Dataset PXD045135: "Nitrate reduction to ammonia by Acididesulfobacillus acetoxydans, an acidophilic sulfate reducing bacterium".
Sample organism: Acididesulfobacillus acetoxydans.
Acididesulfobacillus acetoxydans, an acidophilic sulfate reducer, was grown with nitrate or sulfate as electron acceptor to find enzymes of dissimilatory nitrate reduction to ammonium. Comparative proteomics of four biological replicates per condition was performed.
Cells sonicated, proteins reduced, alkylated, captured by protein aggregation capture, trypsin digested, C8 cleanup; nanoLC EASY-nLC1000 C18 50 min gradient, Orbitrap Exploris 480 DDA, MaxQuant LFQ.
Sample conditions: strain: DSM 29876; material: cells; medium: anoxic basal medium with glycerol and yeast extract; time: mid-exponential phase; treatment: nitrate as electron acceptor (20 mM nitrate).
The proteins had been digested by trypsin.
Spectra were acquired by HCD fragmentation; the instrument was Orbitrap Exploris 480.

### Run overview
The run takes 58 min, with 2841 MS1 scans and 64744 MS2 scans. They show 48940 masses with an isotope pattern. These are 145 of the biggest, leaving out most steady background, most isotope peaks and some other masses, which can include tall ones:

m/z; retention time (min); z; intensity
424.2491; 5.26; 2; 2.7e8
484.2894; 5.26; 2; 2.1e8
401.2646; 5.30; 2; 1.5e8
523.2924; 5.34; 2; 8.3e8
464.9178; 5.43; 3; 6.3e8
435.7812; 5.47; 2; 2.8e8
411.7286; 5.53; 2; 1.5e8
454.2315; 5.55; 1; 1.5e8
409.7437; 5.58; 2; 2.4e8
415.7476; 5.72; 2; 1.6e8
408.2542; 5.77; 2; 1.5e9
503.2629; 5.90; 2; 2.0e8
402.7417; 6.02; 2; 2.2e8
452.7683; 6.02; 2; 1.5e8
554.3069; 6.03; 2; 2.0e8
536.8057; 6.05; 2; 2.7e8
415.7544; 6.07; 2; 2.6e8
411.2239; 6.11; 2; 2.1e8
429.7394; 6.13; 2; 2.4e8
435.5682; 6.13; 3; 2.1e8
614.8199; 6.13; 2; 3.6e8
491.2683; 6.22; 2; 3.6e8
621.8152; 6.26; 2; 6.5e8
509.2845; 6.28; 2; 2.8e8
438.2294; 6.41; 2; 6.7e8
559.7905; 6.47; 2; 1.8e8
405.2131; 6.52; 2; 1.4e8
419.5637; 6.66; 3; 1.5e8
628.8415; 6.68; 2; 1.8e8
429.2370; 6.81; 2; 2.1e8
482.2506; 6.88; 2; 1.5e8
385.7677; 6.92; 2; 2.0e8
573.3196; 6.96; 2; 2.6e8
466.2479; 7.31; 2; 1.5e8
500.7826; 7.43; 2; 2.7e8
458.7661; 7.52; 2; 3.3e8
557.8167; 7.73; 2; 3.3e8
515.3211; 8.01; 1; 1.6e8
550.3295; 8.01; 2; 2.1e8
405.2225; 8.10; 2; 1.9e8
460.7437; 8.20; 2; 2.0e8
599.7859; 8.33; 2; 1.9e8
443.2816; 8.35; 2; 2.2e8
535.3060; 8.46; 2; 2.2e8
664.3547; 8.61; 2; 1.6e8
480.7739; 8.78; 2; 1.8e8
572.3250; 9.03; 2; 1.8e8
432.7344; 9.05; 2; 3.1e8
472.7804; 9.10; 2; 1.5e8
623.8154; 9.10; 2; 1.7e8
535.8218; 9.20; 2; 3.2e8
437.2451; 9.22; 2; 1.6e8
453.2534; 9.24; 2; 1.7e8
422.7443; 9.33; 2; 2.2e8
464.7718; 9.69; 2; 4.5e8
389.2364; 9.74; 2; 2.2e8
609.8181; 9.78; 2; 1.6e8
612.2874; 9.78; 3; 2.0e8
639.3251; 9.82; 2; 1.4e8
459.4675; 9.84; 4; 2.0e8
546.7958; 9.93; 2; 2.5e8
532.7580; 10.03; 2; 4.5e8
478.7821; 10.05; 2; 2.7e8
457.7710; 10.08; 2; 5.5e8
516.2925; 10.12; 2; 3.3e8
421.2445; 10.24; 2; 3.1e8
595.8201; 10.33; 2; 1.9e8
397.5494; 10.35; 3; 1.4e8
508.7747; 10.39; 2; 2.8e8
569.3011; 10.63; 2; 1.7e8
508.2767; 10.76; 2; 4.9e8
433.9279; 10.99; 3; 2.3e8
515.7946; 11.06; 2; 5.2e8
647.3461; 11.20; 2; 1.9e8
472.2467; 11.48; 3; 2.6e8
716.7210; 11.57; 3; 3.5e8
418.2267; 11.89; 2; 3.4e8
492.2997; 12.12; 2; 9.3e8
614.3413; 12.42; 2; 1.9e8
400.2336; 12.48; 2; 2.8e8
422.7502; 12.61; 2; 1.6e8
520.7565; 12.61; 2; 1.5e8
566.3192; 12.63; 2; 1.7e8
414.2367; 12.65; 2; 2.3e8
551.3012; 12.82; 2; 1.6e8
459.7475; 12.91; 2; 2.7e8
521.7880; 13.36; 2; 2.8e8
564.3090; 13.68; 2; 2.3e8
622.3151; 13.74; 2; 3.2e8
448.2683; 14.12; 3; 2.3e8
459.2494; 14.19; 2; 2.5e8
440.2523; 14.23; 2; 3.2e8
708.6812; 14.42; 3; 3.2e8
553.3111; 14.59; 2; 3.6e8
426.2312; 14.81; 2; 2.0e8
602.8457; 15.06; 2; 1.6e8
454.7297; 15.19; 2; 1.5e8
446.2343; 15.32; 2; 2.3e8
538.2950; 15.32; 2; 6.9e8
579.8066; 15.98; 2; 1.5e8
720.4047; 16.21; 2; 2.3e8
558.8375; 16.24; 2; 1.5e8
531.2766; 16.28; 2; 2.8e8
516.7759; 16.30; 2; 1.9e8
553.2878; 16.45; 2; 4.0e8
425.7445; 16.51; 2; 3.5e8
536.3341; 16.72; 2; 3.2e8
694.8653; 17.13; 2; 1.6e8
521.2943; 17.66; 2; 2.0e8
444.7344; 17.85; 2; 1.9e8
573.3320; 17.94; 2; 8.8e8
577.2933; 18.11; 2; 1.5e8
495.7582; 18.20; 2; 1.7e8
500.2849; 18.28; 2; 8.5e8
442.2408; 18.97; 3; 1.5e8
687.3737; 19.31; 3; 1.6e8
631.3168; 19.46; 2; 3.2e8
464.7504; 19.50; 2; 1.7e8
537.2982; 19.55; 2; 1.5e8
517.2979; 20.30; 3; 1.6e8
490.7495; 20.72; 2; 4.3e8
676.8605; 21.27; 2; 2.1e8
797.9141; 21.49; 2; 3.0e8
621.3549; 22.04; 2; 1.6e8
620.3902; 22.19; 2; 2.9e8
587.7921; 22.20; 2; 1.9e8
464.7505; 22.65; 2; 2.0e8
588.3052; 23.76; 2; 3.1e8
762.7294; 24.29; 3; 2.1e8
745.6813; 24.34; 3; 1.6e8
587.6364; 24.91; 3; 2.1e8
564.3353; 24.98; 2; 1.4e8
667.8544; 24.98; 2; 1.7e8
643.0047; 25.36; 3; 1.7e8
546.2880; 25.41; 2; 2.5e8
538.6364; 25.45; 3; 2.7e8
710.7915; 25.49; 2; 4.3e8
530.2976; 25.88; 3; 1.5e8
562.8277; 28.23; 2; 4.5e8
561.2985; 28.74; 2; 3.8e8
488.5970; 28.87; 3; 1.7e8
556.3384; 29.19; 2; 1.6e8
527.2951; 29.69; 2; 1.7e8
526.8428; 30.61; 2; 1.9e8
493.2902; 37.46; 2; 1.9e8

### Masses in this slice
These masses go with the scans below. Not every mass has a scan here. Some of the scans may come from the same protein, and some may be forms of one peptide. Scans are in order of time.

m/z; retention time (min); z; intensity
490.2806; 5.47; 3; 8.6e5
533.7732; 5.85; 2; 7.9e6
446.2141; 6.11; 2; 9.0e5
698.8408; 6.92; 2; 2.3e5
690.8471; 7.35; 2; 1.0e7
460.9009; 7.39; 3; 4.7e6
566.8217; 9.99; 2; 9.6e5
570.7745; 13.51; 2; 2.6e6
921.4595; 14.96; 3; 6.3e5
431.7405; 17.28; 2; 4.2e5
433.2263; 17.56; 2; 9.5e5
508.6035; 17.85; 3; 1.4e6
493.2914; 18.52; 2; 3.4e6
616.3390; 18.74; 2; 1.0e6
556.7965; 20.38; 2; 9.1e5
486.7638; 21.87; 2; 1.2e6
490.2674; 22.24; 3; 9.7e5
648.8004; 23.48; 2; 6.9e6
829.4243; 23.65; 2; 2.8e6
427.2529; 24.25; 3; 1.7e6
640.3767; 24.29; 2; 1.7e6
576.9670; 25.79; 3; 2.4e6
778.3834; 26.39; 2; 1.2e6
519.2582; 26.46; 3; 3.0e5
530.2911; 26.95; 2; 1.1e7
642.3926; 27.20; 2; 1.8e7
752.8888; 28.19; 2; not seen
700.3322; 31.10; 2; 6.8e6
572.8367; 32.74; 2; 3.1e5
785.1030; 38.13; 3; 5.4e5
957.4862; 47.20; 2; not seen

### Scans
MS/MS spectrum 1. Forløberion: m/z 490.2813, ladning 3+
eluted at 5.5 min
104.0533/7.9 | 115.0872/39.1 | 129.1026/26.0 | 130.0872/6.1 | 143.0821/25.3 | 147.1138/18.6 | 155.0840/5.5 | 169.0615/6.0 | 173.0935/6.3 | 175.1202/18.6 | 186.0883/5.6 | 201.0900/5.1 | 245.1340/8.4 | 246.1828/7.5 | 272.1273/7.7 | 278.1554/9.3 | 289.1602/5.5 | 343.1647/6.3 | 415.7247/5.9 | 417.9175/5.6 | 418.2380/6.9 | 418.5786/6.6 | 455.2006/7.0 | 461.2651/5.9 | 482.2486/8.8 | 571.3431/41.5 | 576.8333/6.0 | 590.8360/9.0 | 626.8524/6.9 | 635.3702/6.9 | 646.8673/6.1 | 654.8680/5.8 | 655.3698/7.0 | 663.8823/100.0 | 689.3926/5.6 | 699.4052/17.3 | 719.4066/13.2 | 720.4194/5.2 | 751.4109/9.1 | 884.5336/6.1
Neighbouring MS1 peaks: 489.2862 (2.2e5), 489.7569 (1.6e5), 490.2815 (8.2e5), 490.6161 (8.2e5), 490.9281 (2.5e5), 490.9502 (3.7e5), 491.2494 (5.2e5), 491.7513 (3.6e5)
Ions assigned: 147.11: y_1 +K; 246.18: y_2 +V; 884.53: y_8; 571.34: y_11++ +GSI; 635.37: y_12++ +Q; 663.88: y_13++ +G; 143.08: b_2 +AA; 129.10: y_1-H2O; 130.09: y_1-NH3; 626.85: y_12-NH3++; 655.37: y_13-NH3++; 115.09: a_2; 186.09: int GQ
Suggested sequence: AAGQGSIGKREPAVK [very high, 99%]
From: DNA-directed DNA polymerase (DEACI_0489, A0A8S0Y1R6)

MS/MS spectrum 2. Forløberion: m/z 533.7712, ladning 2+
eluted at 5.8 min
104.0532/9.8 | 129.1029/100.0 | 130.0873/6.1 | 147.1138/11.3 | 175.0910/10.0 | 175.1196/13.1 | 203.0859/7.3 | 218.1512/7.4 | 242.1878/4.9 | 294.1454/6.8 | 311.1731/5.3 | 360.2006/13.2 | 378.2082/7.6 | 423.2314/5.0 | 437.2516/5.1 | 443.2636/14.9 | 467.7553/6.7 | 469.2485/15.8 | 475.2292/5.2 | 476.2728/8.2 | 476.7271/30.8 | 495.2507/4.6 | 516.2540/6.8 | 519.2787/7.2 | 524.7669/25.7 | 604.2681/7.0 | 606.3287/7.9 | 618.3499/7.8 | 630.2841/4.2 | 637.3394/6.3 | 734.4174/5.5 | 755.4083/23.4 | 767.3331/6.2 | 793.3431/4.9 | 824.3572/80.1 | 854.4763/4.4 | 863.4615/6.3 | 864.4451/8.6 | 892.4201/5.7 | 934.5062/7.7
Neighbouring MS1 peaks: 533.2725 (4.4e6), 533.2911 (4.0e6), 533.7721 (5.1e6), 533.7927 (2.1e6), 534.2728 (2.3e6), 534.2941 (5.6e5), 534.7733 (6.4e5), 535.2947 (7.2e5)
Ions assigned: 175.12: y_1 +R; 437.25: y_3 +YV; 637.34: y_5 +AE; 469.25: y_8++ +SGR; 630.28: b_6; 793.34: b_7 +Y; 892.42: b_8 +V; 524.77: precursor-H2O++
Suggested sequence: ESGRAEYVR [high, 85%]; else LKGYEDGQR selected as M+1 [very low, 10%]
From: Tryptophan synthase beta chain (trpB, A0A8S0VXM0)
Probably co-isolated: MAEKYPQAK, 2+, precursor 533.27. Ions: 147.11: y_1; 203.09: b_2; 218.15: y_2; 443.26: y_4; 606.33: y_5; 734.42: y_6; 863.46: y_7; 934.51: y_8

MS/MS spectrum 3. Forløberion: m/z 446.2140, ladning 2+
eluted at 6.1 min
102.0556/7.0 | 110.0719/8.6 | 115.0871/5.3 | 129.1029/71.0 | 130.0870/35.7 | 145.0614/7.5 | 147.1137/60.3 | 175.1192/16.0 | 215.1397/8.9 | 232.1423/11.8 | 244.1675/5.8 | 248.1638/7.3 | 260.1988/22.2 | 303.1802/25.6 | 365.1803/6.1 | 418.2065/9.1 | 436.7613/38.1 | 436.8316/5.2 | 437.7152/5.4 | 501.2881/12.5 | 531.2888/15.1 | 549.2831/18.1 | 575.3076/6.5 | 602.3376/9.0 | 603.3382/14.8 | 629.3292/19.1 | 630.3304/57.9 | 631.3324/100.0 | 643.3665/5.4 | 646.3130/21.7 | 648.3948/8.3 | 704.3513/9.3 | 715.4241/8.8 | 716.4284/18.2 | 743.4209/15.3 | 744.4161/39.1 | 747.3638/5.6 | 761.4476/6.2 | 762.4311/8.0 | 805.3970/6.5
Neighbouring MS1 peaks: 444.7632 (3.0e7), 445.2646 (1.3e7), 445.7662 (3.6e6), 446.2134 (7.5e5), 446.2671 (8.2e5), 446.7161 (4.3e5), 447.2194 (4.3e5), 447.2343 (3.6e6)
Ions assigned: 175.12: y_1 +R; 303.18: y_2 +Q; 418.21: y_3 +D; 531.29: y_4 +L; 646.31: y_5 +D; 747.36: y_6 +T; 145.06: b_2 +SG; 365.18: y_6-H2O++
Suggested sequence: SGTDLDQR [high, 90%]
From: Tyrosine recombinase XerD (xerD, A0A8S0X601)

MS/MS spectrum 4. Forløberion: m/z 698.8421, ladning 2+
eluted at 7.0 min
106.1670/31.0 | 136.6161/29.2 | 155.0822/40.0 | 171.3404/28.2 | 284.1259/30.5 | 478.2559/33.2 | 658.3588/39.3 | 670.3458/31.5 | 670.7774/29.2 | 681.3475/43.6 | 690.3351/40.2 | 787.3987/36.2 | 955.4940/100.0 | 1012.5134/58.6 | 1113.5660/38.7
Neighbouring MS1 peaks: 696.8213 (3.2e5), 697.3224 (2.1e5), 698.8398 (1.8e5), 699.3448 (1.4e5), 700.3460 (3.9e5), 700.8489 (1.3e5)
Ions assigned: 658.36: y_8; 787.40: y_9 +E; 955.49: y_11 +PA; 478.26: y_11++; 1012.51: y_12 +G; 1113.57: y_13 +T; 155.08: b_2 +GP; 284.13: b_3 +E; 690.34: precursor-NH3++
Suggested sequence: GPETGPAEGPAAGSAK [high, 90%]
From: Copper-exporting P-type ATPase (DEACI_1058, A0A8S0Y287)

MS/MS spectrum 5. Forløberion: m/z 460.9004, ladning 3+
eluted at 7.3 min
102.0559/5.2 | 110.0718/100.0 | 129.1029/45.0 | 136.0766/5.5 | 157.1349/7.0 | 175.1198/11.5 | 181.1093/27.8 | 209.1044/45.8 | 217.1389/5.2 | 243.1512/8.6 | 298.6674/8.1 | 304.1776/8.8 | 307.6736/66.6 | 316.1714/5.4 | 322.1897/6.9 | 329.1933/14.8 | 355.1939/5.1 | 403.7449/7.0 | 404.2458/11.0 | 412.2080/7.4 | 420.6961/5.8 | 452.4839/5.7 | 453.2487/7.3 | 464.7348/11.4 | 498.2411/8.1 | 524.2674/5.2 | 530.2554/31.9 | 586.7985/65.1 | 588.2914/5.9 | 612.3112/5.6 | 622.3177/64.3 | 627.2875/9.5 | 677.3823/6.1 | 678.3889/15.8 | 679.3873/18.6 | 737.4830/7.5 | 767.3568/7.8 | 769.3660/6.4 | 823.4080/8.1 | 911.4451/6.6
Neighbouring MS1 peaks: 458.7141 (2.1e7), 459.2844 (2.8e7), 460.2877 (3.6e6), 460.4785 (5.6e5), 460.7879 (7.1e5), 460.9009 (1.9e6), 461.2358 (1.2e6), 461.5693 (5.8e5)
Ions assigned: 175.12: y_1 +R; 329.19: y_3 +PG; 243.15: y_4++ +R; 307.67: y_5++ +E; 464.73: y_9++; 530.26: y_10++ +M; 586.80: y_11++ +L; 622.32: y_12++ +A; 209.10: b_2 +HA; 322.19: b_3 +L; 524.27: b_5 +MA; 767.36: b_8 +AGD; 298.67: y_5-H2O++; 769.37: y_7-NH3; 911.45: y_9-NH3; 304.18: b_3-H2O; 181.11: a_2; 316.17: int ALM; 102.06: E immonium; 110.07: H immonium
Suggested sequence: HALMAAGDERPGR [very high, 99%]
From: Tryptophan synthase beta chain (trpB, A0A8S0VXM0)

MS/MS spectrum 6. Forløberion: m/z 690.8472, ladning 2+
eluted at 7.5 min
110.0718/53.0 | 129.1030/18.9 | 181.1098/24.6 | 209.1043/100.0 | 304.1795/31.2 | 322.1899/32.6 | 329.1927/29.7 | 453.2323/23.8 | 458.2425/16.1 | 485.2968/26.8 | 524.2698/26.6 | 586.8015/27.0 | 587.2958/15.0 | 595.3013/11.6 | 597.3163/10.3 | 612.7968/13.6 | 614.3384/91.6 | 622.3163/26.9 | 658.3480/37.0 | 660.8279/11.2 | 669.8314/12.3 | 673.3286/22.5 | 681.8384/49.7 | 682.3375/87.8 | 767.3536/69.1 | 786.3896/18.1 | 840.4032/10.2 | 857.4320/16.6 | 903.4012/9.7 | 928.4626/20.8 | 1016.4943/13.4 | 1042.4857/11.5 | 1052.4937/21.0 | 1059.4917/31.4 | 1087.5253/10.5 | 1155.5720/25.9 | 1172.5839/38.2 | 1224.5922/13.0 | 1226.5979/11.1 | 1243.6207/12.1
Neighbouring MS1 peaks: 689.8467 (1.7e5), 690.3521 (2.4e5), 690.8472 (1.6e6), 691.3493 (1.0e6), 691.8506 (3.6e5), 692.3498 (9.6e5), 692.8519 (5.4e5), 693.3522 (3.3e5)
The same neutral mass as scan 5, at another charge and at about the same time. Shared peaks include that scan's b_2, b_3, b_5, b_8, y_3, y_11++ and y_12++.
Ions assigned: 329.19: y_3 +PGR; 485.30: y_4 +R; 614.34: y_5 +E; 786.39: y_7 +GD; 857.43: y_8 +A; 928.46: y_9 +A; 1059.49: y_10 +M; 1172.58: y_11 +L; 586.80: y_11++; 1243.62: y_12 +A; 622.32: y_12++; 209.10: b_2 +HA; 322.19: b_3 +L; 453.23: b_4 +M; 524.27: b_5 +A; 595.30: b_6 +A; 767.35: b_8 +GD; 1052.49: b_10 +ER; 597.32: y_5-NH3; 840.40: y_8-NH3; 1042.49: y_10-NH3; 1155.57: y_11-NH3; 1226.60: y_12-NH3; 304.18: b_3-H2O; 181.11: a_2; 681.84: precursor-H2O++; 682.34: precursor-NH3++; 110.07: H immonium
Suggested sequence: HALMAAGDERPGR [very high, 99%]
From: Tryptophan synthase beta chain (trpB, A0A8S0VXM0)

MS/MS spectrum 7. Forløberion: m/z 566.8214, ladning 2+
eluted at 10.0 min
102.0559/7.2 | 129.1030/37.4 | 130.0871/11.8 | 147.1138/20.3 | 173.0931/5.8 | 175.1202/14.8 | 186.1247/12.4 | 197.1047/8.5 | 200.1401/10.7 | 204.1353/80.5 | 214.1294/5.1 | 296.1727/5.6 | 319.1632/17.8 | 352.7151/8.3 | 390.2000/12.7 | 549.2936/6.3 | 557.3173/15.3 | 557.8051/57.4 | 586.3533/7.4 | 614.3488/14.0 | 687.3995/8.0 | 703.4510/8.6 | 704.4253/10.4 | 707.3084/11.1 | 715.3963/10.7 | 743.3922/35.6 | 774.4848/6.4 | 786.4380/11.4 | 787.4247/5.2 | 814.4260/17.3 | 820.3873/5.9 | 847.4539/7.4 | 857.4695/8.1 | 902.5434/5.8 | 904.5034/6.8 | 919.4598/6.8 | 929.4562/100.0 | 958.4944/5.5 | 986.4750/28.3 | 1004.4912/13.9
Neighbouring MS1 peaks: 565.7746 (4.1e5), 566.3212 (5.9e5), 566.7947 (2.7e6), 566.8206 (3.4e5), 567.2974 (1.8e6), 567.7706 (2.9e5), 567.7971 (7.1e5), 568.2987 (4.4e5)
Ions assigned: 147.11: y_1 +K; 847.45: y_9; 173.09: b_2 +TA; 129.10: y_1-H2O; 130.09: y_1-NH3; 743.39: y_8-NH3; 557.81: precursor-H2O++
Suggested sequence: TALSTTGGVTPK [moderate, 65%]; else ETGAASVTLKR [very low, 5%]
From: Uncharacterized protein (DEACI_1926, A0A8S0W814), if the peptide is right
Probably co-isolated: GRVLGMEADGK, 2+, precursor 566.80. Ions: 204.14: y_2; 214.13: b_2; 319.16: y_3; 390.20: y_4; 614.35: b_6; 814.43: b_8; 820.39: y_8; 919.46: y_9; 929.46: b_9; 986.48: b_10

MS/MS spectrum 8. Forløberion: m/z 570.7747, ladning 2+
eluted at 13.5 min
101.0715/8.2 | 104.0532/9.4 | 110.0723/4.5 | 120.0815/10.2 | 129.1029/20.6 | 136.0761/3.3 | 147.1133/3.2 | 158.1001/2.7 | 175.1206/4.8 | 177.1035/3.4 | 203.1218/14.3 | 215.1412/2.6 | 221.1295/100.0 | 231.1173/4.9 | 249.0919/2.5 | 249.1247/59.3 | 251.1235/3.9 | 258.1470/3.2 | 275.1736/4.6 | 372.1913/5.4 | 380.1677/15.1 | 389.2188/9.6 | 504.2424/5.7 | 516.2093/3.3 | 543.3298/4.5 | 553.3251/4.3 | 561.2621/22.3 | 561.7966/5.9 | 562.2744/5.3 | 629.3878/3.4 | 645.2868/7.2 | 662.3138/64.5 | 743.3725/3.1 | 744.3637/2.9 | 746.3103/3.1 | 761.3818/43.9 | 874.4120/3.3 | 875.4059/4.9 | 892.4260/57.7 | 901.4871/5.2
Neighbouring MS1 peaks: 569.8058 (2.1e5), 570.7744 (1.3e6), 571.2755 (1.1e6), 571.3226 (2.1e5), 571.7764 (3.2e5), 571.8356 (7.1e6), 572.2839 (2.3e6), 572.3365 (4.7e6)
Ions assigned: 147.11: y_1 +K; 275.17: y_2 +Q; 389.22: y_3 +N; 504.24: y_4 +D; 561.26: y_5 +G; 662.31: y_6 +T; 761.38: y_7 +V; 892.43: y_8 +M; 249.12: b_2 +TF; 380.17: b_3 +M; 129.10: y_1-H2O; 258.15: y_2-NH3; 372.19: y_3-NH3; 645.29: y_6-NH3; 743.37: y_7-H2O; 744.36: y_7-NH3; 874.41: y_8-H2O; 875.41: y_8-NH3; 231.12: b_2-H2O; 562.27: b_5-H2O; 221.13: a_2; 101.07: Q immonium; 104.05: M immonium; 120.08: F immonium
Suggested sequence: TFMVTGDNQK [very high, 99%]
From: Copper-exporting P-type ATPase (DEACI_1058, A0A8S0Y287)

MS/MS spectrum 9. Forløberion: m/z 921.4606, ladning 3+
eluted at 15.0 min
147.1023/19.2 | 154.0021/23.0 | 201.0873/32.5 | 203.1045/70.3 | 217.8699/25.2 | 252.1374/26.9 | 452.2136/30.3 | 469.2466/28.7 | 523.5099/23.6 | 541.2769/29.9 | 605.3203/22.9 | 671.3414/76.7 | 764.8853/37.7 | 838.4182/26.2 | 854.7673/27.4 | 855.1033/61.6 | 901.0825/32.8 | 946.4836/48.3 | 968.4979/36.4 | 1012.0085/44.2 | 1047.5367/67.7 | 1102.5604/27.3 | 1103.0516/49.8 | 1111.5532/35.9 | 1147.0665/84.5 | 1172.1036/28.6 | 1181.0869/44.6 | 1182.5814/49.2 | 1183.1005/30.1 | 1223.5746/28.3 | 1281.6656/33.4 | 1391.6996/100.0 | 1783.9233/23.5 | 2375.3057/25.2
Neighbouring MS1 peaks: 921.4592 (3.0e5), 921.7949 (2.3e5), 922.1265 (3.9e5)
Ions assigned: 203.10: y_2 +PS; 671.34: y_7; 1391.70: y_14; 764.89: y_15++ +H; 968.50: y_19++; 1012.01: y_20++ +S; 1047.54: y_21++ +A; 1111.55: y_22++ +Q; 1147.07: y_23++ +A; 1182.58: y_24++ +A; 1281.67: y_26++ +PT; 854.77: y_26+++; 201.09: b_2 +AE; 1102.56: y_22-H2O++; 1103.05: y_22-NH3++; 452.21: b_5-H2O; 469.25: int PTAAQ; 855.10: y_26+++ isotope
Suggested sequence: AEPTAAQASPNPVHPAPSRPDPGNISPS [high, 90%]
From: Uncharacterized protein (DEACI_1037, A0A8S0WM87)

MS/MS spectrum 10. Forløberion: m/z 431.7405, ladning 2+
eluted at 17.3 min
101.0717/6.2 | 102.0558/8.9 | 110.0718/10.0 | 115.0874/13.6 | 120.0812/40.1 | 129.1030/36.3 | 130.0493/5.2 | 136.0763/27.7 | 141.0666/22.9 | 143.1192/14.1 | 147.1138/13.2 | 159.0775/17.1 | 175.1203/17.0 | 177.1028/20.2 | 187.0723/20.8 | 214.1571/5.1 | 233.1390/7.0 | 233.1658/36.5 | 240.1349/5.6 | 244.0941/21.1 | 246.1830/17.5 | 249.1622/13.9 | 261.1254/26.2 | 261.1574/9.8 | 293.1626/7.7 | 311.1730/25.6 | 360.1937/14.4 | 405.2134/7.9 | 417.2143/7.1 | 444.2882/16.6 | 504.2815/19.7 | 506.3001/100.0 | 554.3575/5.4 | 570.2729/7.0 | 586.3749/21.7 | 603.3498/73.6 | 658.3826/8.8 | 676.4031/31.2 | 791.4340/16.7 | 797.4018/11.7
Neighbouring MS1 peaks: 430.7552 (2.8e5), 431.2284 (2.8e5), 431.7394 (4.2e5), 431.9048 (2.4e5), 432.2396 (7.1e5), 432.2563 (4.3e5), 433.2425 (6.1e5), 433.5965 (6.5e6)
Ions assigned: 147.11: y_1 +K; 246.18: y_2 +V; 506.30: y_4 +PY; 676.40: y_6 +GI; 791.43: y_7 +D; 187.07: b_2 +AD; 244.09: b_3 +G; 129.10: y_1-H2O; 159.08: a_2; 360.19: int PYV; 136.08: Y immonium
Suggested sequence: ADGIPYVK [very high, 99%]
From: Branched-chain amino acid transport system / permease component (DEACI_0591, A0A8S0X5B6)

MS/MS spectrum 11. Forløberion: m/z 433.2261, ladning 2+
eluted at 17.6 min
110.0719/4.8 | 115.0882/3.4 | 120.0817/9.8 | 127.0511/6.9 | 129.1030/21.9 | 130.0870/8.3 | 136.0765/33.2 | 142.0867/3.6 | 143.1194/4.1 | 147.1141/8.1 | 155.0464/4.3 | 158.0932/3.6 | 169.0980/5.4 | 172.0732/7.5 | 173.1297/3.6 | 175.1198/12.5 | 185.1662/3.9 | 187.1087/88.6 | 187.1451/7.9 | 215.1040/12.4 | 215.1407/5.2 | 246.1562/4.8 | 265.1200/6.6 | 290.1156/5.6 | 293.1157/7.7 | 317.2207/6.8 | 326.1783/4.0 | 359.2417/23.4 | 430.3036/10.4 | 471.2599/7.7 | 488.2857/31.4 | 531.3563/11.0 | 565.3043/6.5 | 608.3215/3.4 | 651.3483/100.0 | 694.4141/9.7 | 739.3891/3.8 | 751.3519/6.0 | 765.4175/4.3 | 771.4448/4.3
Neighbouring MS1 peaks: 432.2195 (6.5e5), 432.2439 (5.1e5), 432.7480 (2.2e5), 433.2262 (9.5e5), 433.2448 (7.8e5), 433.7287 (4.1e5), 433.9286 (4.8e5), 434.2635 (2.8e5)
Ions assigned: 175.12: y_1 +R; 246.16: y_2 +A; 359.24: y_3 +L; 488.29: y_4 +E; 651.35: y_5 +Y; 326.18: y_5++; 215.10: b_2 +DV; 158.09: y_1-NH3; 471.26: y_4-NH3; 187.11: a_2; 265.12: int YE-CO; 293.12: int YE; 136.08: Y immonium
Suggested sequence: DVYELAR [very high, 99%]
From: Glutamate dehydrogenase (DEACI_1470, A0A8S0W862)
Probably co-isolated: GNYTLGLK, 2+, precursor 433.24. Ions: 147.11: y_1; 172.07: b_2; 317.22: y_3; 430.30: y_4; 531.36: y_5; 694.41: y_6

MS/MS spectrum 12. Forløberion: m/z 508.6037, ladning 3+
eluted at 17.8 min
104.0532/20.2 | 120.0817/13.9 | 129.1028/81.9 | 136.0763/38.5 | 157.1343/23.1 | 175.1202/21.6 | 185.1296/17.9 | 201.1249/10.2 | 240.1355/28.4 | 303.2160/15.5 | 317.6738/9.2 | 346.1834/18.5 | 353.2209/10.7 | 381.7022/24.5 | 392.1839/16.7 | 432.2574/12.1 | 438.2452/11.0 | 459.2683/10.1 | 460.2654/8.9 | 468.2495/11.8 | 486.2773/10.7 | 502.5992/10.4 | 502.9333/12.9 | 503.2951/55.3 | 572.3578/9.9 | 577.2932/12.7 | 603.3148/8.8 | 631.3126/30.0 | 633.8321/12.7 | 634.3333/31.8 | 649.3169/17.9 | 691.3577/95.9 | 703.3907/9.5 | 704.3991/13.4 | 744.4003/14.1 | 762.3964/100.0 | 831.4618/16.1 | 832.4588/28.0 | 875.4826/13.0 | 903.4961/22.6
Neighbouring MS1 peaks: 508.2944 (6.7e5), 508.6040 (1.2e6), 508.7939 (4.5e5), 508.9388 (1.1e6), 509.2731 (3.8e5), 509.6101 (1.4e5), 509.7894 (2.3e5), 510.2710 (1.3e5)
Ions assigned: 175.12: y_1 +R; 303.22: y_2 +K; 432.26: y_3 +E; 503.30: y_4 +A; 634.33: y_5 +M; 317.67: y_5++; 691.36: y_6 +G; 346.18: y_6++; 875.48: y_8 +IA; 438.25: y_8++; 577.29: y_10++ +DY; 633.83: y_11++ +L; 649.32: b_5; 762.40: b_6 +I; 381.70: b_6++; 240.14: b_2-H2O; 353.22: b_3-H2O; 468.25: b_4-H2O; 631.31: b_5-H2O; 744.40: b_6-H2O; 502.60: precursor-H2O+++; 502.93: precursor-NH3+++; 157.13: int IA-CO; 185.13: int IA; 392.18: int LDY; 104.05: M immonium; 136.08: Y immonium
Suggested sequence: EKLDYIAGMAEKR [very high, 99%]
From: Ribonuclease M5 (rnmV, A0A8S0XUZ1)

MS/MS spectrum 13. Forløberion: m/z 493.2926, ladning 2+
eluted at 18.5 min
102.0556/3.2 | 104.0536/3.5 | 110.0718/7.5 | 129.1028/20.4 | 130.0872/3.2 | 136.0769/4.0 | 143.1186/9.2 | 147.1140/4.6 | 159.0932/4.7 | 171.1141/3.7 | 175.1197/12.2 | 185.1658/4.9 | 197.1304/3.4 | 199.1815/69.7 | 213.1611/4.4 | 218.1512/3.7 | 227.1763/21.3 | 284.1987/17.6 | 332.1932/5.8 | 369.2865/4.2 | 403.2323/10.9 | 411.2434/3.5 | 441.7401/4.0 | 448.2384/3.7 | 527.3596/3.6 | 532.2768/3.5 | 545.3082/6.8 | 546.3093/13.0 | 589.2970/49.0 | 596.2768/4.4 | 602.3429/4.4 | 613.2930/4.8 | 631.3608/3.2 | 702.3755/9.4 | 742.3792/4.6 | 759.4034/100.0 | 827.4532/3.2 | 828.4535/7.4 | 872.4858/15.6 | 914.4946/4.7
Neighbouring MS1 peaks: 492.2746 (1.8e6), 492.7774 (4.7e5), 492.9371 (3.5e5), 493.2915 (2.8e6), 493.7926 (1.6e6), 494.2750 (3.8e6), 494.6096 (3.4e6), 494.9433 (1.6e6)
Ions assigned: 147.11: y_1 +K; 218.15: y_2 +A; 332.19: y_3 +N; 403.23: y_4 +A; 532.28: y_5 +E; 589.30: y_6 +G; 702.38: y_7 +I; 759.40: y_8 +G; 872.49: y_9 +L; 227.18: b_2 +LL; 284.20: b_3 +G; 129.10: y_1-H2O; 130.09: y_1-NH3; 742.38: y_8-NH3; 199.18: a_2; 143.12: int LG-CO; 171.11: int LG; 102.06: E immonium
Suggested sequence: LLGIGEANAK [very high, 99%]
From: Ribonuclease M5 (rnmV, A0A8S0XUZ1)

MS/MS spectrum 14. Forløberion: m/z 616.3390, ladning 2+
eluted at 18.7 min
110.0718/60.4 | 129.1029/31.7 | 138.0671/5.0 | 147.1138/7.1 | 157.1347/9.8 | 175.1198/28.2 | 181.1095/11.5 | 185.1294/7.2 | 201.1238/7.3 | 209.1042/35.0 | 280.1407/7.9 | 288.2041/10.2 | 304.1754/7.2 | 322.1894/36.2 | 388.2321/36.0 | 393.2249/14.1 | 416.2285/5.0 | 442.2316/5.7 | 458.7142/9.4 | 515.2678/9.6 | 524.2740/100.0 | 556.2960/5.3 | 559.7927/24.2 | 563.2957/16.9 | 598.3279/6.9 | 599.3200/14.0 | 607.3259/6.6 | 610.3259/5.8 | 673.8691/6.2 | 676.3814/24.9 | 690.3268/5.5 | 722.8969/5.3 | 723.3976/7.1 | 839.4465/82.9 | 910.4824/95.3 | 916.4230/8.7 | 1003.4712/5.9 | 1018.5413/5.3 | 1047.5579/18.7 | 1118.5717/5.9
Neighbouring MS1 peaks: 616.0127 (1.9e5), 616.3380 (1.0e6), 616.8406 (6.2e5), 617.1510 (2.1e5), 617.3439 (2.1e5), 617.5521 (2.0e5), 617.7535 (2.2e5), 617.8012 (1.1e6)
Ions assigned: 175.12: y_1 +R; 416.23: y_4 +SGP; 563.30: y_5 +F; 676.38: y_6 +L; 839.45: y_7 +Y; 910.48: y_8 +A; 524.27: y_9++ +H; 1118.57: y_10 +A; 559.79: y_10++; 185.13: b_2 +IA; 322.19: b_3 +H; 393.22: b_4 +A; 556.30: b_5 +Y; 515.27: y_9-H2O++; 304.18: b_3-H2O; 157.13: a_2; 607.33: precursor-H2O++; 181.11: int AH-CO; 209.10: int AH; 280.14: int AHA; 110.07: H immonium
Suggested sequence: IAHAYLFSGPR [very high, 99%]
From: DNA-directed DNA polymerase (DEACI_0489, A0A8S0Y1R6)

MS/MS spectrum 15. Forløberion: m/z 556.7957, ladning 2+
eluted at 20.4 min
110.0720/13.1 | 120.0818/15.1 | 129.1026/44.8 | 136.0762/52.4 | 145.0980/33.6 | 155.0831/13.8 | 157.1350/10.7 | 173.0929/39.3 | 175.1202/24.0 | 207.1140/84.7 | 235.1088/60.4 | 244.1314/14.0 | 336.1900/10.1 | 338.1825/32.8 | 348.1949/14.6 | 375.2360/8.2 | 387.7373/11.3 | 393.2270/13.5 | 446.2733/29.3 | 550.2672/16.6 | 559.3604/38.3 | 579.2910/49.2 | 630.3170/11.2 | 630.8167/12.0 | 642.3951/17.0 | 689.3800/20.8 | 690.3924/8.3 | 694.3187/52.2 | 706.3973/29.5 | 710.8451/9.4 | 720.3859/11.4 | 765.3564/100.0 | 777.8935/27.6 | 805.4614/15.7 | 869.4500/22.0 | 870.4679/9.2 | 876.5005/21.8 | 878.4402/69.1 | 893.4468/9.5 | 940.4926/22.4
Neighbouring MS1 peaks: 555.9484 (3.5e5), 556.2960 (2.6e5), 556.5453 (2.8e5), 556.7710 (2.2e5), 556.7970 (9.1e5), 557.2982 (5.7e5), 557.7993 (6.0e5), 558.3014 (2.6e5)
Ions assigned: 175.12: y_1 +R; 375.24: y_3 +LS; 446.27: y_4 +A; 559.36: y_5 +I; 706.40: y_6 +M(+15.99); 869.45: y_7 +Y; 940.49: y_8 +A; 173.09: b_2 +TA; 244.13: b_3 +A; 642.40: y_6-CH4SO; 805.46: y_7-CH4SO; 876.50: y_8-CH4SO; 155.08: b_2-H2O; 145.10: a_2; 136.08: Y immonium
Suggested sequence: TAAYM(+15.99)IALSR [very high, 99%]
From: Glutamate dehydrogenase (DEACI_1470, A0A8S0W862)
Probably co-isolated: AYLADGEAFR, 2+, precursor 556.77. Ions: 235.11: b_2; 348.19: b_3; 393.23: y_3; 579.29: y_5; 694.32: y_6; 765.36: y_7; 878.44: y_8

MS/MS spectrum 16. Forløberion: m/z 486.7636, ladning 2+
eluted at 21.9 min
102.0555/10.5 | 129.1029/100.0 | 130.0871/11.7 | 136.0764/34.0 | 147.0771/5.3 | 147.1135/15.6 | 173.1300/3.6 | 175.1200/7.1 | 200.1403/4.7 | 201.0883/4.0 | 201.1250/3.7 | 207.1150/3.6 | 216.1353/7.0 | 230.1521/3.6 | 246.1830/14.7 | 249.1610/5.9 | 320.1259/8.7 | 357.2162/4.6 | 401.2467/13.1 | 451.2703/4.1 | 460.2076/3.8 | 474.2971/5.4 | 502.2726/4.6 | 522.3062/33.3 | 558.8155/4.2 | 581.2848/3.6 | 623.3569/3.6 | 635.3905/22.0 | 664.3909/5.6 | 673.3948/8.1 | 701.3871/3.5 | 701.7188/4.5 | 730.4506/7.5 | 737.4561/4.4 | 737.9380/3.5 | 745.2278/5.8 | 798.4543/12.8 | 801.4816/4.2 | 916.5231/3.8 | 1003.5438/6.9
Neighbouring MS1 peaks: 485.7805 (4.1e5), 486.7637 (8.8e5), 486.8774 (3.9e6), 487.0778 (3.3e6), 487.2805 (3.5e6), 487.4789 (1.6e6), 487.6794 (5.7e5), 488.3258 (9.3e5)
Ions assigned: 175.12: y_1 +R; 451.27: y_3 +LY; 522.31: y_4 +A; 635.39: y_5 +I; 798.45: y_6 +Y; 320.13: b_3-H2O; 147.08: a_2; 136.08: Y immonium
Suggested sequence: SSYIALYR [very high, 99%]
From: DNA-directed DNA polymerase (DEACI_0489, A0A8S0Y1R6)

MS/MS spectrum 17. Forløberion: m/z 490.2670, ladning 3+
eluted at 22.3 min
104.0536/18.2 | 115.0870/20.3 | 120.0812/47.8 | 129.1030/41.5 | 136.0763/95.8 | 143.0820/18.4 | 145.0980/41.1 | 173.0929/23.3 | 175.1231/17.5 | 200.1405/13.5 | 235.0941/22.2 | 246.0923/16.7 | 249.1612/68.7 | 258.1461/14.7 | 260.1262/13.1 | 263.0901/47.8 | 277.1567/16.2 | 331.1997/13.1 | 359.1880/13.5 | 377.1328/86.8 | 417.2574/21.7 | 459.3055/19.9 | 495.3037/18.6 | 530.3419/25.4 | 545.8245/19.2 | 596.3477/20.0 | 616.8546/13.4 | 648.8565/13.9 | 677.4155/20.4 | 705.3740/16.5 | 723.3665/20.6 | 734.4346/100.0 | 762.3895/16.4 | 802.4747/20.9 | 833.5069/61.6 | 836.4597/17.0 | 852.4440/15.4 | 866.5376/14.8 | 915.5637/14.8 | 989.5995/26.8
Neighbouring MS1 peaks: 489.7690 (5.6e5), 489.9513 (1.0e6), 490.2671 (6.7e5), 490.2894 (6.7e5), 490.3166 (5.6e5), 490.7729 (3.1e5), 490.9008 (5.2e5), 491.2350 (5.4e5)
Compared with scan 15, the neutral mass is about 356.20 Da heavier. The peaks in common include scan 15's b_2. Shifted by that mass: that scan's y_4 to 802.47 (y_7 here), y_5 to 915.56 (y_8 here).
Ions assigned: 802.47: y_7; 915.56: y_8 +I; 648.86: y_11++ +AYM(+15.99); 173.09: b_2 +TA; 129.10: y_1-H2O; 258.15: y_2-H2O; 616.85: y_11-CH4SO++; 145.10: a_2; 104.05: M immonium; 136.08: Y immonium
Suggested sequence: TAAYM(+15.99)IALSRVEK [high, 90%]
From: Glutamate dehydrogenase (DEACI_1470, A0A8S0W862)

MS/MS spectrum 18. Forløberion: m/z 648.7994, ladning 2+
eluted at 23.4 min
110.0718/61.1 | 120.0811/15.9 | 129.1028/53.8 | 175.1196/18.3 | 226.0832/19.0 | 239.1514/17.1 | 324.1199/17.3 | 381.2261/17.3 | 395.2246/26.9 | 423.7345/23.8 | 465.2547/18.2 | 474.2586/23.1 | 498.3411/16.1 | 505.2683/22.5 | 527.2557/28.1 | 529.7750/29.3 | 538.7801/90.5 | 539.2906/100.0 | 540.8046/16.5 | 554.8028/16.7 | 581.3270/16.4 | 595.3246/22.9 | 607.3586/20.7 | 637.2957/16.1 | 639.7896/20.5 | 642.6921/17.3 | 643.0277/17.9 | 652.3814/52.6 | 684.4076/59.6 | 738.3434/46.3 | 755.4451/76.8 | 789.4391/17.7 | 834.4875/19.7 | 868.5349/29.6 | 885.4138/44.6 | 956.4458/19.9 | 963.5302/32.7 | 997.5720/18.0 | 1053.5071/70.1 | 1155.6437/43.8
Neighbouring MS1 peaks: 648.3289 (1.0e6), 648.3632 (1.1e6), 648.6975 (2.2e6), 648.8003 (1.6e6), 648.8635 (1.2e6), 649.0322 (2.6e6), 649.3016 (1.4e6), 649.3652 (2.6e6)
Ions assigned: 175.12: y_1 +R; 637.30: y_5; 738.34: y_6 +T; 885.41: y_7 +F; 956.45: y_8 +A; 1053.51: y_9 +P; 527.26: y_9++; 226.08: b_2-H2O; 324.12: b_3-NH3; 639.79: precursor-H2O++; 120.08: F immonium
Suggested sequence: QDPAFTEEFGR [very high, 99%]
From: Tryptophan synthase beta chain (trpB, A0A8S0VXM0)
Probably co-isolated: VRPADLHGTEIAGEIIPR, 3+, precursor 648.70. Ions: 498.34: y_4; 652.38: b_6; 684.41: y_6; 755.45: y_7; 789.44: b_7; 997.57: y_9; 1155.64: y_11

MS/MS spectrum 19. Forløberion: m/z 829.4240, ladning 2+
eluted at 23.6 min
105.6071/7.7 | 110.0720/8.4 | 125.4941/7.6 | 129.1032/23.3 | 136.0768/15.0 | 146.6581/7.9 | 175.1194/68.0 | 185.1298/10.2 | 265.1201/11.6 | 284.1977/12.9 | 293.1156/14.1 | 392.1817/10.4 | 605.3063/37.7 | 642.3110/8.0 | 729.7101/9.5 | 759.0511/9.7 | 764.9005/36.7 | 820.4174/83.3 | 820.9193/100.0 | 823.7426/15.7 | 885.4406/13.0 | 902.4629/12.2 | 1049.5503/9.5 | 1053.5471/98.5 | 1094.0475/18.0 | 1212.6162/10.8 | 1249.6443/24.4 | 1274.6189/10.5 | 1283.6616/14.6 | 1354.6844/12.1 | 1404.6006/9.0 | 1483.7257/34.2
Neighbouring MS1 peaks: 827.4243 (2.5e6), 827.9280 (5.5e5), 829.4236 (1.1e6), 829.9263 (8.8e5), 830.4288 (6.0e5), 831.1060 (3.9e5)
Ions assigned: 175.12: y_1 +R; 1053.55: y_9; 764.90: y_13++; 293.12: b_2 +EY; 392.18: b_3 +V; 605.31: b_5 +GR; 902.46: b_8 +PSL; 1049.55: b_9 +F; 1212.62: b_10 +Y; 1283.66: b_11 +A; 1354.68: b_12 +A; 1483.73: b_13 +E; 1249.64: y_11-NH3; 885.44: b_8-NH3; 265.12: a_2; 820.42: precursor-H2O++; 820.92: precursor-NH3++; 136.08: Y immonium
Suggested sequence: EYVGRPSLFYAAER [very high, 99%]
From: Tryptophan synthase beta chain (trpB, A0A8S0VXM0)

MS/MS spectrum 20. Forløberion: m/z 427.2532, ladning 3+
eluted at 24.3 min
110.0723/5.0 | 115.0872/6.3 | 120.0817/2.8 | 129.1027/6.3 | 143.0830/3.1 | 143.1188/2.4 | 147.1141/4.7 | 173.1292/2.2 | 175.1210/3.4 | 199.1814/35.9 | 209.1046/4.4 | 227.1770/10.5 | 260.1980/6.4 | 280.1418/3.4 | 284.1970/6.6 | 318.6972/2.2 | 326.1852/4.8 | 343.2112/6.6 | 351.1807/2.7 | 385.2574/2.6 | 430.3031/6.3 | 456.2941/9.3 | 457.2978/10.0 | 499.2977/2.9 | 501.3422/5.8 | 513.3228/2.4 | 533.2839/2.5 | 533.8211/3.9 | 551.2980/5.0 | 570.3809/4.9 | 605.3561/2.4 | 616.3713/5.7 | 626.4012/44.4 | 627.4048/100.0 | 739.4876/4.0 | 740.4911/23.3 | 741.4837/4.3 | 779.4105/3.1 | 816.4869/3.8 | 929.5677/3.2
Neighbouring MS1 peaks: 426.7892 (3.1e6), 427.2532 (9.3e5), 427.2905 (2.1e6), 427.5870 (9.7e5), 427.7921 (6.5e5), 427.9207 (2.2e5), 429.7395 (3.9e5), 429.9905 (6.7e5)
Ions assigned: 147.11: y_1 +K; 260.20: y_2 +L; 430.30: y_4 +GI; 501.34: y_5 +A; 616.37: y_6 +D; 816.49: y_8 +SL; 929.57: y_9 +L; 533.82: y_10++ +H; 143.08: b_2 +AA; 351.18: b_4 +AH; 551.30: b_6 +LS; 779.41: b_8 +LD; 129.10: y_1-H2O; 533.28: b_6-H2O; 115.09: a_2; 110.07: H immonium
Suggested sequence: AAAHLSLDAGILK [very high, 99%]
From: Glutamate dehydrogenase (DEACI_1470, A0A8S0W862)
Probably co-isolated: ILGIIPAR, 2+, precursor 426.79. Ions: 175.12: y_1; 227.18: b_2; 284.20: b_3; 343.21: y_3; 456.29: y_4; 626.40: y_6; 739.49: y_7

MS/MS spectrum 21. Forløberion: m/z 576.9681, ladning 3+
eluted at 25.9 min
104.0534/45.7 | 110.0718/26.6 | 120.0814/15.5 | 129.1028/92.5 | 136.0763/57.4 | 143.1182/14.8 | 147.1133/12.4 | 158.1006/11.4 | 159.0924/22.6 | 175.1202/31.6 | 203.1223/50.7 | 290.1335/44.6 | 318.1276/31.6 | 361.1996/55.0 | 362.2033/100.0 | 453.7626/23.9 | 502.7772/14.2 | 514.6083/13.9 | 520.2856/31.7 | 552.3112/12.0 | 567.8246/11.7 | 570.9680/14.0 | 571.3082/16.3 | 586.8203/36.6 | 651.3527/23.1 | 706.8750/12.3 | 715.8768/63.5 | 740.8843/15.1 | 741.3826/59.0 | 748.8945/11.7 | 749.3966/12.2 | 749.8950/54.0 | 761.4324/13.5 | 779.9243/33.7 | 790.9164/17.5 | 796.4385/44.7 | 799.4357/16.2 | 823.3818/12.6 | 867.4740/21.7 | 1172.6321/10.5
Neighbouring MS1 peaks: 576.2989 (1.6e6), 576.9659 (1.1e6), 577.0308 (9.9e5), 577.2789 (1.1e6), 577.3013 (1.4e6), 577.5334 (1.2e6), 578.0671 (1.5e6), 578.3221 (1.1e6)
Ions assigned: 175.12: y_1 +R; 453.76: y_7++; 749.90: y_12++; 799.44: y_13++ +V; 823.38: b_7; 740.88: y_12-H2O++; 741.38: y_12-NH3++; 790.92: y_13-NH3++; 203.12: a_2; 570.97: precursor-H2O+++; 104.05: M immonium; 120.08: F immonium; 136.08: Y immonium
Suggested sequence: MVSSFRDVYELARR [high, 90%]
From: Glutamate dehydrogenase (DEACI_1470, A0A8S0W862)

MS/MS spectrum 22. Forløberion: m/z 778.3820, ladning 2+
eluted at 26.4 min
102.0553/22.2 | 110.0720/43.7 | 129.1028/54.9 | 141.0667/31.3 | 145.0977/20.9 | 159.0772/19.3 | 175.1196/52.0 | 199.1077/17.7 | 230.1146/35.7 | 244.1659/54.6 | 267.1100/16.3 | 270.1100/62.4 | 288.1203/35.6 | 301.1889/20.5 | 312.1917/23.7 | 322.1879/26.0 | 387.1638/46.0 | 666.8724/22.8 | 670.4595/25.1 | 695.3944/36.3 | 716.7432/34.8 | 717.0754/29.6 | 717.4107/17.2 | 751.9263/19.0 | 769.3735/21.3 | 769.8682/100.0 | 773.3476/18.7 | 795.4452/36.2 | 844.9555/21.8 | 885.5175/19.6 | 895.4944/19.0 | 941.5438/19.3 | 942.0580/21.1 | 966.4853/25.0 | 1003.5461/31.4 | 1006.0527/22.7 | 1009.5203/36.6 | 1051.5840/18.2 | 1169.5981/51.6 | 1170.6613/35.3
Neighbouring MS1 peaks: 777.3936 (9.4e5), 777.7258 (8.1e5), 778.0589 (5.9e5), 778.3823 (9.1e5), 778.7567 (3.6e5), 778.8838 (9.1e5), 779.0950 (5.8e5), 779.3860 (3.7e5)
Ions assigned: 175.12: y_1 +R; 1169.60: y_10; 387.16: b_3 +RDD; 773.35: b_7; 769.37: precursor-H2O++; 769.87: precursor-NH3++; 102.06: E immonium
Suggested sequence: RDDGSLEIFQGYR [high, 90%]
From: Glutamate dehydrogenase (DEACI_1470, A0A8S0W862)

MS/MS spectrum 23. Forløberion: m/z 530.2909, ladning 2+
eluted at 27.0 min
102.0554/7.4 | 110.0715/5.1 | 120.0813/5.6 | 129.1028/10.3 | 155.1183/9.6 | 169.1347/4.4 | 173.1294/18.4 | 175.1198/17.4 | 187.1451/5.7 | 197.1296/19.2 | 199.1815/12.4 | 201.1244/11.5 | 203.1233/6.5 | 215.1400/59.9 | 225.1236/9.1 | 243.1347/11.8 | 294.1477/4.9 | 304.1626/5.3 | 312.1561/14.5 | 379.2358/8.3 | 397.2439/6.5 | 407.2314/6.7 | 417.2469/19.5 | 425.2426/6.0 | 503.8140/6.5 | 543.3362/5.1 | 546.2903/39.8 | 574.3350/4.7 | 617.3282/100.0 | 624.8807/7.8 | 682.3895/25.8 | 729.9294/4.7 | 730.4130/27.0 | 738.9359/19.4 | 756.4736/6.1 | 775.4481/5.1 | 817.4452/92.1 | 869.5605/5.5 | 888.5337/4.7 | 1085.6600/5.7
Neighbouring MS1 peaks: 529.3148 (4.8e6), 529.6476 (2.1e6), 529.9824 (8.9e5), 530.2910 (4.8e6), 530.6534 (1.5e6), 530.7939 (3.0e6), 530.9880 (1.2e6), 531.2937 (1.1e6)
Ions assigned: 175.12: y_1 +R; 304.16: y_2 +E; 417.25: y_3 +L; 546.29: y_4 +E; 617.33: y_5 +A; 730.41: y_6 +L; 817.45: y_7 +S; 243.13: b_2 +EL; 225.12: b_2-H2O; 312.16: b_3-H2O; 425.24: b_4-H2O; 102.06: a_1; 215.14: a_2; 173.13: int LS-CO; 201.12: int LS
Suggested sequence: ELSLAELER [very high, 99%]
From: Glutamate dehydrogenase (DEACI_1470, A0A8S0W862)

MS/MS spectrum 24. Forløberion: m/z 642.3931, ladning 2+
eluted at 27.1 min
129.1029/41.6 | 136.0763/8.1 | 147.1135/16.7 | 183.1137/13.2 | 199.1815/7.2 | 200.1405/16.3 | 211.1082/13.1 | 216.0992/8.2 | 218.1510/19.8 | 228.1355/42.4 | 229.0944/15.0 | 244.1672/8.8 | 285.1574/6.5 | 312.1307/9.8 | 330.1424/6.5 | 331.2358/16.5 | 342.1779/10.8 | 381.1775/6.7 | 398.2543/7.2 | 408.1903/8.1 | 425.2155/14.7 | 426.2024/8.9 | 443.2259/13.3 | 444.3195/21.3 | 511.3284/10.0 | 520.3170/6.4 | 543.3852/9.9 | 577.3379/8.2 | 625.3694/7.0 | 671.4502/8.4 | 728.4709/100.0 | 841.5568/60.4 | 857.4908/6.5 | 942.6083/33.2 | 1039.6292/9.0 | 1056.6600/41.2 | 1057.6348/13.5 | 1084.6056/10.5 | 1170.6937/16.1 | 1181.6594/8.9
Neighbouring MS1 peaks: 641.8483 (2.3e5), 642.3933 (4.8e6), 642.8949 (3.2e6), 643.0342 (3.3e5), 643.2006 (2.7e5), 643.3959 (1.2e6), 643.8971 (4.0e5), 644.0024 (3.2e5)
Ions assigned: 147.11: y_1 +K; 218.15: y_2 +A; 331.24: y_3 +L; 444.32: y_4 +L; 543.39: y_5 +V; 671.45: y_6 +Q; 728.47: y_7 +G; 841.56: y_8 +L; 942.61: y_9 +T; 1056.66: y_10 +N; 1170.69: y_11 +N; 228.14: b_2 +IN; 342.18: b_3 +N; 443.23: b_4 +T; 129.10: y_1-H2O; 1039.63: y_10-NH3; 520.32: y_10-NH3++; 577.34: y_11-NH3++; 211.11: b_2-NH3; 425.22: b_4-H2O; 426.20: b_4-NH3; 200.14: a_2; 216.10: int NT; 229.09: int NN; 285.16: int GQV; 312.13: int NNT-H2O; 330.14: int NNT
Suggested sequence: INNTLGQVLLAK [very high, 99%]
From: Tryptophan synthase beta chain (trpB, A0A8S0VXM0)

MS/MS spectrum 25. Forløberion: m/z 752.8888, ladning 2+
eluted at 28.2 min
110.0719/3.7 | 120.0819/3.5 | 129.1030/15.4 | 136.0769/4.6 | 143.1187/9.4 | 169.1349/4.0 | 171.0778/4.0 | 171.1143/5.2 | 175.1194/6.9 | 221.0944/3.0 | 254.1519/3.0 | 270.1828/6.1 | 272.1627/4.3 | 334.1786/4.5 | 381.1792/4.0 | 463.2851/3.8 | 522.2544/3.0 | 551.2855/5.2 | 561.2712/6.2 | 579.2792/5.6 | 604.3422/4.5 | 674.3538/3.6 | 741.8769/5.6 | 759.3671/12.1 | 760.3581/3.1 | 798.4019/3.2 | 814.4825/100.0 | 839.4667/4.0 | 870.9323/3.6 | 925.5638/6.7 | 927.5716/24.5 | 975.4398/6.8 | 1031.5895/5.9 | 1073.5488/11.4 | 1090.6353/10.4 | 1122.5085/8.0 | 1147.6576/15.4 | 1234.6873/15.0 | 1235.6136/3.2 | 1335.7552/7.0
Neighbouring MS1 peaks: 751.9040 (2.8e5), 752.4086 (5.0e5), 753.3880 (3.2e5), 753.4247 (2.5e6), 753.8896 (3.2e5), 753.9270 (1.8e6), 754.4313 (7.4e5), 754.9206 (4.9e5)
Ions assigned: 175.12: y_1 +R; 759.37: y_7; 975.44: y_9 +TD; 1122.51: y_10 +F; 270.18: b_3 +GVI; 129.10: a_2; 120.08: F immonium
Suggested sequence: GVIIFTDPDSVGER [high, 90%]
From: Ribonuclease M5 (rnmV, A0A8S0XUZ1)
Probably co-isolated: GITSGYLPLSATAVR, 2+, precursor 753.42. Ions: 171.11: b_2; 272.16: b_3; 579.28: b_6; 604.34: y_6; 814.48: y_8; 927.57: y_9; 1090.64: y_10; 1147.66: y_11; 1234.69: y_12

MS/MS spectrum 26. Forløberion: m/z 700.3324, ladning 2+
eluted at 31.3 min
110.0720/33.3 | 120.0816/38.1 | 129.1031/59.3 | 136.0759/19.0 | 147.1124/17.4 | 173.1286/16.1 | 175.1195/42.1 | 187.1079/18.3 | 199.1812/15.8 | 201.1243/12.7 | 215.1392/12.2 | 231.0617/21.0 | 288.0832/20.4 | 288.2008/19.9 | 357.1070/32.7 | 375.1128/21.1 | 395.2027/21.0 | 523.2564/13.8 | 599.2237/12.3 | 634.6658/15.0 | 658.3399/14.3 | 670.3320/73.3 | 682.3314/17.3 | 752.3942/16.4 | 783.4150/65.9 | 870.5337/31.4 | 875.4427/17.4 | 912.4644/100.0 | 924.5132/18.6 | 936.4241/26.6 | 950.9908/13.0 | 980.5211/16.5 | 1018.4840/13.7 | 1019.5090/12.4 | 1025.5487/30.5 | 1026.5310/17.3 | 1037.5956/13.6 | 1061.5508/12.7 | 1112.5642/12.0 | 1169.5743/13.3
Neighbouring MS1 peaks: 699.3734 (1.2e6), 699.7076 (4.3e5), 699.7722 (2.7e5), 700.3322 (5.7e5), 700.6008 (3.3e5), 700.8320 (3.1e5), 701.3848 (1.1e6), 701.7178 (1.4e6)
Against scan 22, this peptide measures about 156.10 Da lighter. Shared peaks include scan 22's y_1 and y_10. Moved by the same mass: that scan's b_3 to 231.06 (b_2 here).
Ions assigned: 175.12: y_1 +R; 395.20: y_3 +GY; 523.26: y_4 +Q; 670.33: y_5 +F; 783.42: y_6 +I; 912.46: y_7 +E; 1025.55: y_8 +L; 1112.56: y_9 +S; 1169.57: y_10 +G; 231.06: b_2 +DD; 288.08: b_3 +G; 375.11: b_4 +S; 357.11: b_4-H2O; 599.22: b_6-H2O; 173.13: int SL-CO; 201.12: int SL; 120.08: F immonium; 136.08: Y immonium
Suggested sequence: DDGSLEIFQGYR [very high, 99%]
From: Glutamate dehydrogenase (DEACI_1470, A0A8S0W862)

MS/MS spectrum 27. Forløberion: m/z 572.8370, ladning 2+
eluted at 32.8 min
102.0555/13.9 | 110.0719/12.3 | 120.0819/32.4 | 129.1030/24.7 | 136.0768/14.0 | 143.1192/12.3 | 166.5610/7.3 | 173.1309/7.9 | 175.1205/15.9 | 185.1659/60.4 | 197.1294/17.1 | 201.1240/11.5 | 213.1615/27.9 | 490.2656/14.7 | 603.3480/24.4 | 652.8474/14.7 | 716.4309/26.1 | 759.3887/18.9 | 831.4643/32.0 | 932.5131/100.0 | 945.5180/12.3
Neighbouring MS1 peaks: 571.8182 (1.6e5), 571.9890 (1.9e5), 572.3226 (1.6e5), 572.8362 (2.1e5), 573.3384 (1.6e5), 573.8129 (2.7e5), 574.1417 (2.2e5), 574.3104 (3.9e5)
Ions assigned: 175.12: y_1 +R; 490.27: y_4 +DLS; 603.35: y_5 +L; 716.43: y_6 +L; 831.46: y_7 +D; 932.51: y_8 +T; 213.16: b_2 +LV; 185.17: a_2; 173.13: int VT-CO; 201.12: int VT
Suggested sequence: LVTDLLDLSR [very high, 99%]
From: histidine kinase (DEACI_0987, A0A8S0Y273)

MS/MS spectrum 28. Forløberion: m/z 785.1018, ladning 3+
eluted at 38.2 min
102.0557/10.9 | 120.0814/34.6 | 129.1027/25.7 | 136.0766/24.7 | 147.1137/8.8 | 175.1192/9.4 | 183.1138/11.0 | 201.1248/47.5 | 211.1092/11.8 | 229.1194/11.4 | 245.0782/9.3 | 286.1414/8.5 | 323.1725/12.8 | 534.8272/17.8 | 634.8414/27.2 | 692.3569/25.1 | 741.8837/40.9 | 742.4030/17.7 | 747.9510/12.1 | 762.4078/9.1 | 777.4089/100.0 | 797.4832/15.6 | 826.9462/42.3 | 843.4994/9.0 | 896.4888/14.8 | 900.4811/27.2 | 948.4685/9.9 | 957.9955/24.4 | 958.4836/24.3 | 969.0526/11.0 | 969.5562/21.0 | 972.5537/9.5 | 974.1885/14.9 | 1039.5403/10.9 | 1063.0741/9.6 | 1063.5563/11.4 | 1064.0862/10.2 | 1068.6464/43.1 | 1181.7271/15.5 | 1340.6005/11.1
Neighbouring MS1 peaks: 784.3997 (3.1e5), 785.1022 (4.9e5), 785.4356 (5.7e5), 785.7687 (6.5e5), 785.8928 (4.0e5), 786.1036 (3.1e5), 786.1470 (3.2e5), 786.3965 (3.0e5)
Ions assigned: 147.11: y_1 +K; 1068.65: y_9; 534.83: y_9++; 1181.73: y_10 +L; 747.95: y_13++ +AEI; 797.48: y_14++ +V; 969.05: y_17++ +DEV; 1063.07: y_19++ +GM; 229.12: b_2 +EV; 286.14: b_3 +G; 129.10: y_1-H2O; 211.11: b_2-H2O; 102.06: a_1; 201.12: a_2; 969.56: y_17++ isotope
Suggested sequence: EVGMDEVVAEILPQDKIQIVK [high, 90%]
From: Copper-exporting P-type ATPase (DEACI_1058, A0A8S0Y287)

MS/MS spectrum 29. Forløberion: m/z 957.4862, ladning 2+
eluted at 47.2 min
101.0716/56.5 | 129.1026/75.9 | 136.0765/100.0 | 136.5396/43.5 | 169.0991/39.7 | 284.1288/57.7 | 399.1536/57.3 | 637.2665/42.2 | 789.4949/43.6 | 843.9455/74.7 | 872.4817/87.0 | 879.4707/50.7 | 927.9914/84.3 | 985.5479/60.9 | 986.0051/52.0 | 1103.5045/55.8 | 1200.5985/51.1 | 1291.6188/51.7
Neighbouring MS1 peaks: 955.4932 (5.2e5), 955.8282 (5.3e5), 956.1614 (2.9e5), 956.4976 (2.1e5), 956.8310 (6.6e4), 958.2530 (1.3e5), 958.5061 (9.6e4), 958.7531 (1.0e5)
Ions assigned: 985.55: y_9; 1200.60: b_13
Suggested sequence: KAEGESGVNGALSPEDVVR [low, 60%]
From: DNA-directed DNA polymerase (DEACI_0489, A0A8S0Y1R6), if the peptide is right

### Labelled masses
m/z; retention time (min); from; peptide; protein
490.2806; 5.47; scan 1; AAGQGSIGKREPAVK; DNA-directed DNA polymerase (A0A8S0Y1R6)
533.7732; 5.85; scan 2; ESGRAEYVR; trpB
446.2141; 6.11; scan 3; SGTDLDQR; xerD
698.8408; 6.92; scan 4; GPETGPAEGPAAGSAK; Copper-exporting P-type ATPase (A0A8S0Y287)
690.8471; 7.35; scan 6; HALMAAGDERPGR; trpB
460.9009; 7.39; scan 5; HALMAAGDERPGR; trpB
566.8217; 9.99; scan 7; TALSTTGGVTPK (uncertain); Uncharacterized protein (A0A8S0W814), if the peptide is right
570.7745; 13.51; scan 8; TFMVTGDNQK; Copper-exporting P-type ATPase (A0A8S0Y287)
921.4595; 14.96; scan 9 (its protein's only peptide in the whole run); AEPTAAQASPNPVHPAPSRPDPGNISPS; Uncharacterized protein (A0A8S0WM87) (rests on one peptide)
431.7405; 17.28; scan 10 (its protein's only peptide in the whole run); ADGIPYVK; Branched-chain amino acid transport system / permease component (A0A8S0X5B6) (rests on one peptide)
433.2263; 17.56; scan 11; DVYELAR; Glutamate dehydrogenase (A0A8S0W862)
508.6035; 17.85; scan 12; EKLDYIAGMAEKR; rnmV
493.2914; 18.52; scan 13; LLGIGEANAK; rnmV
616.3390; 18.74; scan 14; IAHAYLFSGPR; DNA-directed DNA polymerase (A0A8S0Y1R6)
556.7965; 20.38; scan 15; TAAYM(+15.99)IALSR; Glutamate dehydrogenase (A0A8S0W862)
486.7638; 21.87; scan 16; SSYIALYR; DNA-directed DNA polymerase (A0A8S0Y1R6)
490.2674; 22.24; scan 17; TAAYM(+15.99)IALSRVEK; Glutamate dehydrogenase (A0A8S0W862)
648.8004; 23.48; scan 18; QDPAFTEEFGR; trpB
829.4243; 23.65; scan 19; EYVGRPSLFYAAER; trpB
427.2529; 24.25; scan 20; AAAHLSLDAGILK; Glutamate dehydrogenase (A0A8S0W862)
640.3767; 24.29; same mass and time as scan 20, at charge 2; AAAHLSLDAGILK; Glutamate dehydrogenase (A0A8S0W862)
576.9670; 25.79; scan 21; MVSSFRDVYELARR; Glutamate dehydrogenase (A0A8S0W862)
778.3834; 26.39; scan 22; RDDGSLEIFQGYR; Glutamate dehydrogenase (A0A8S0W862)
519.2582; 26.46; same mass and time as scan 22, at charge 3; RDDGSLEIFQGYR; Glutamate dehydrogenase (A0A8S0W862)
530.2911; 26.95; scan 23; ELSLAELER; Glutamate dehydrogenase (A0A8S0W862)
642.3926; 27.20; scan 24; INNTLGQVLLAK; trpB
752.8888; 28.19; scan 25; GVIIFTDPDSVGER; rnmV
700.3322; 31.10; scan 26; DDGSLEIFQGYR; Glutamate dehydrogenase (A0A8S0W862)
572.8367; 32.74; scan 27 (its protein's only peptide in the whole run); LVTDLLDLSR; histidine kinase (A0A8S0Y273) (rests on one peptide)
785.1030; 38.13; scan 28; EVGMDEVVAEILPQDKIQIVK; Copper-exporting P-type ATPase (A0A8S0Y287)
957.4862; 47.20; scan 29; KAEGESGVNGALSPEDVVR (uncertain); DNA-directed DNA polymerase (A0A8S0Y1R6), if the peptide is right

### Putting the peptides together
- Scans 1, 14 and 16: 3 peptides of DNA-directed DNA polymerase (DEACI_0489, A0A8S0Y1R6). These scans cover residues 2-9, 38-48 and 405-419 of its 632 residues. Scan 29 may belong here too.
- Scans 2, 5, 6, 18, 19 and 24: 5 peptides of Tryptophan synthase beta chain (trpB, A0A8S0VXM0). These scans cover residues 39-51, 80-90, 94-107, 132-143 and 362-370 of its 441 residues.
- Scans 4, 8 and 28: 3 peptides of Copper-exporting P-type ATPase (DEACI_1058, A0A8S0Y287). These scans cover residues 113-128, 800-809 and 817-837 of its 967 residues.
- Scans 11, 15, 17, 20, 21, 22, 23 and 26: 8 peptides of Glutamate dehydrogenase (DEACI_1470, A0A8S0W862). These scans cover residues 24-36, 53-65, 121-129, 381-394 and 401-413 of its 422 residues.
- Scans 12, 13 and 25: 3 peptides of Ribonuclease M5 (rnmV, A0A8S0XUZ1). These scans cover residues 37-63 and 148-157 of its 211 residues.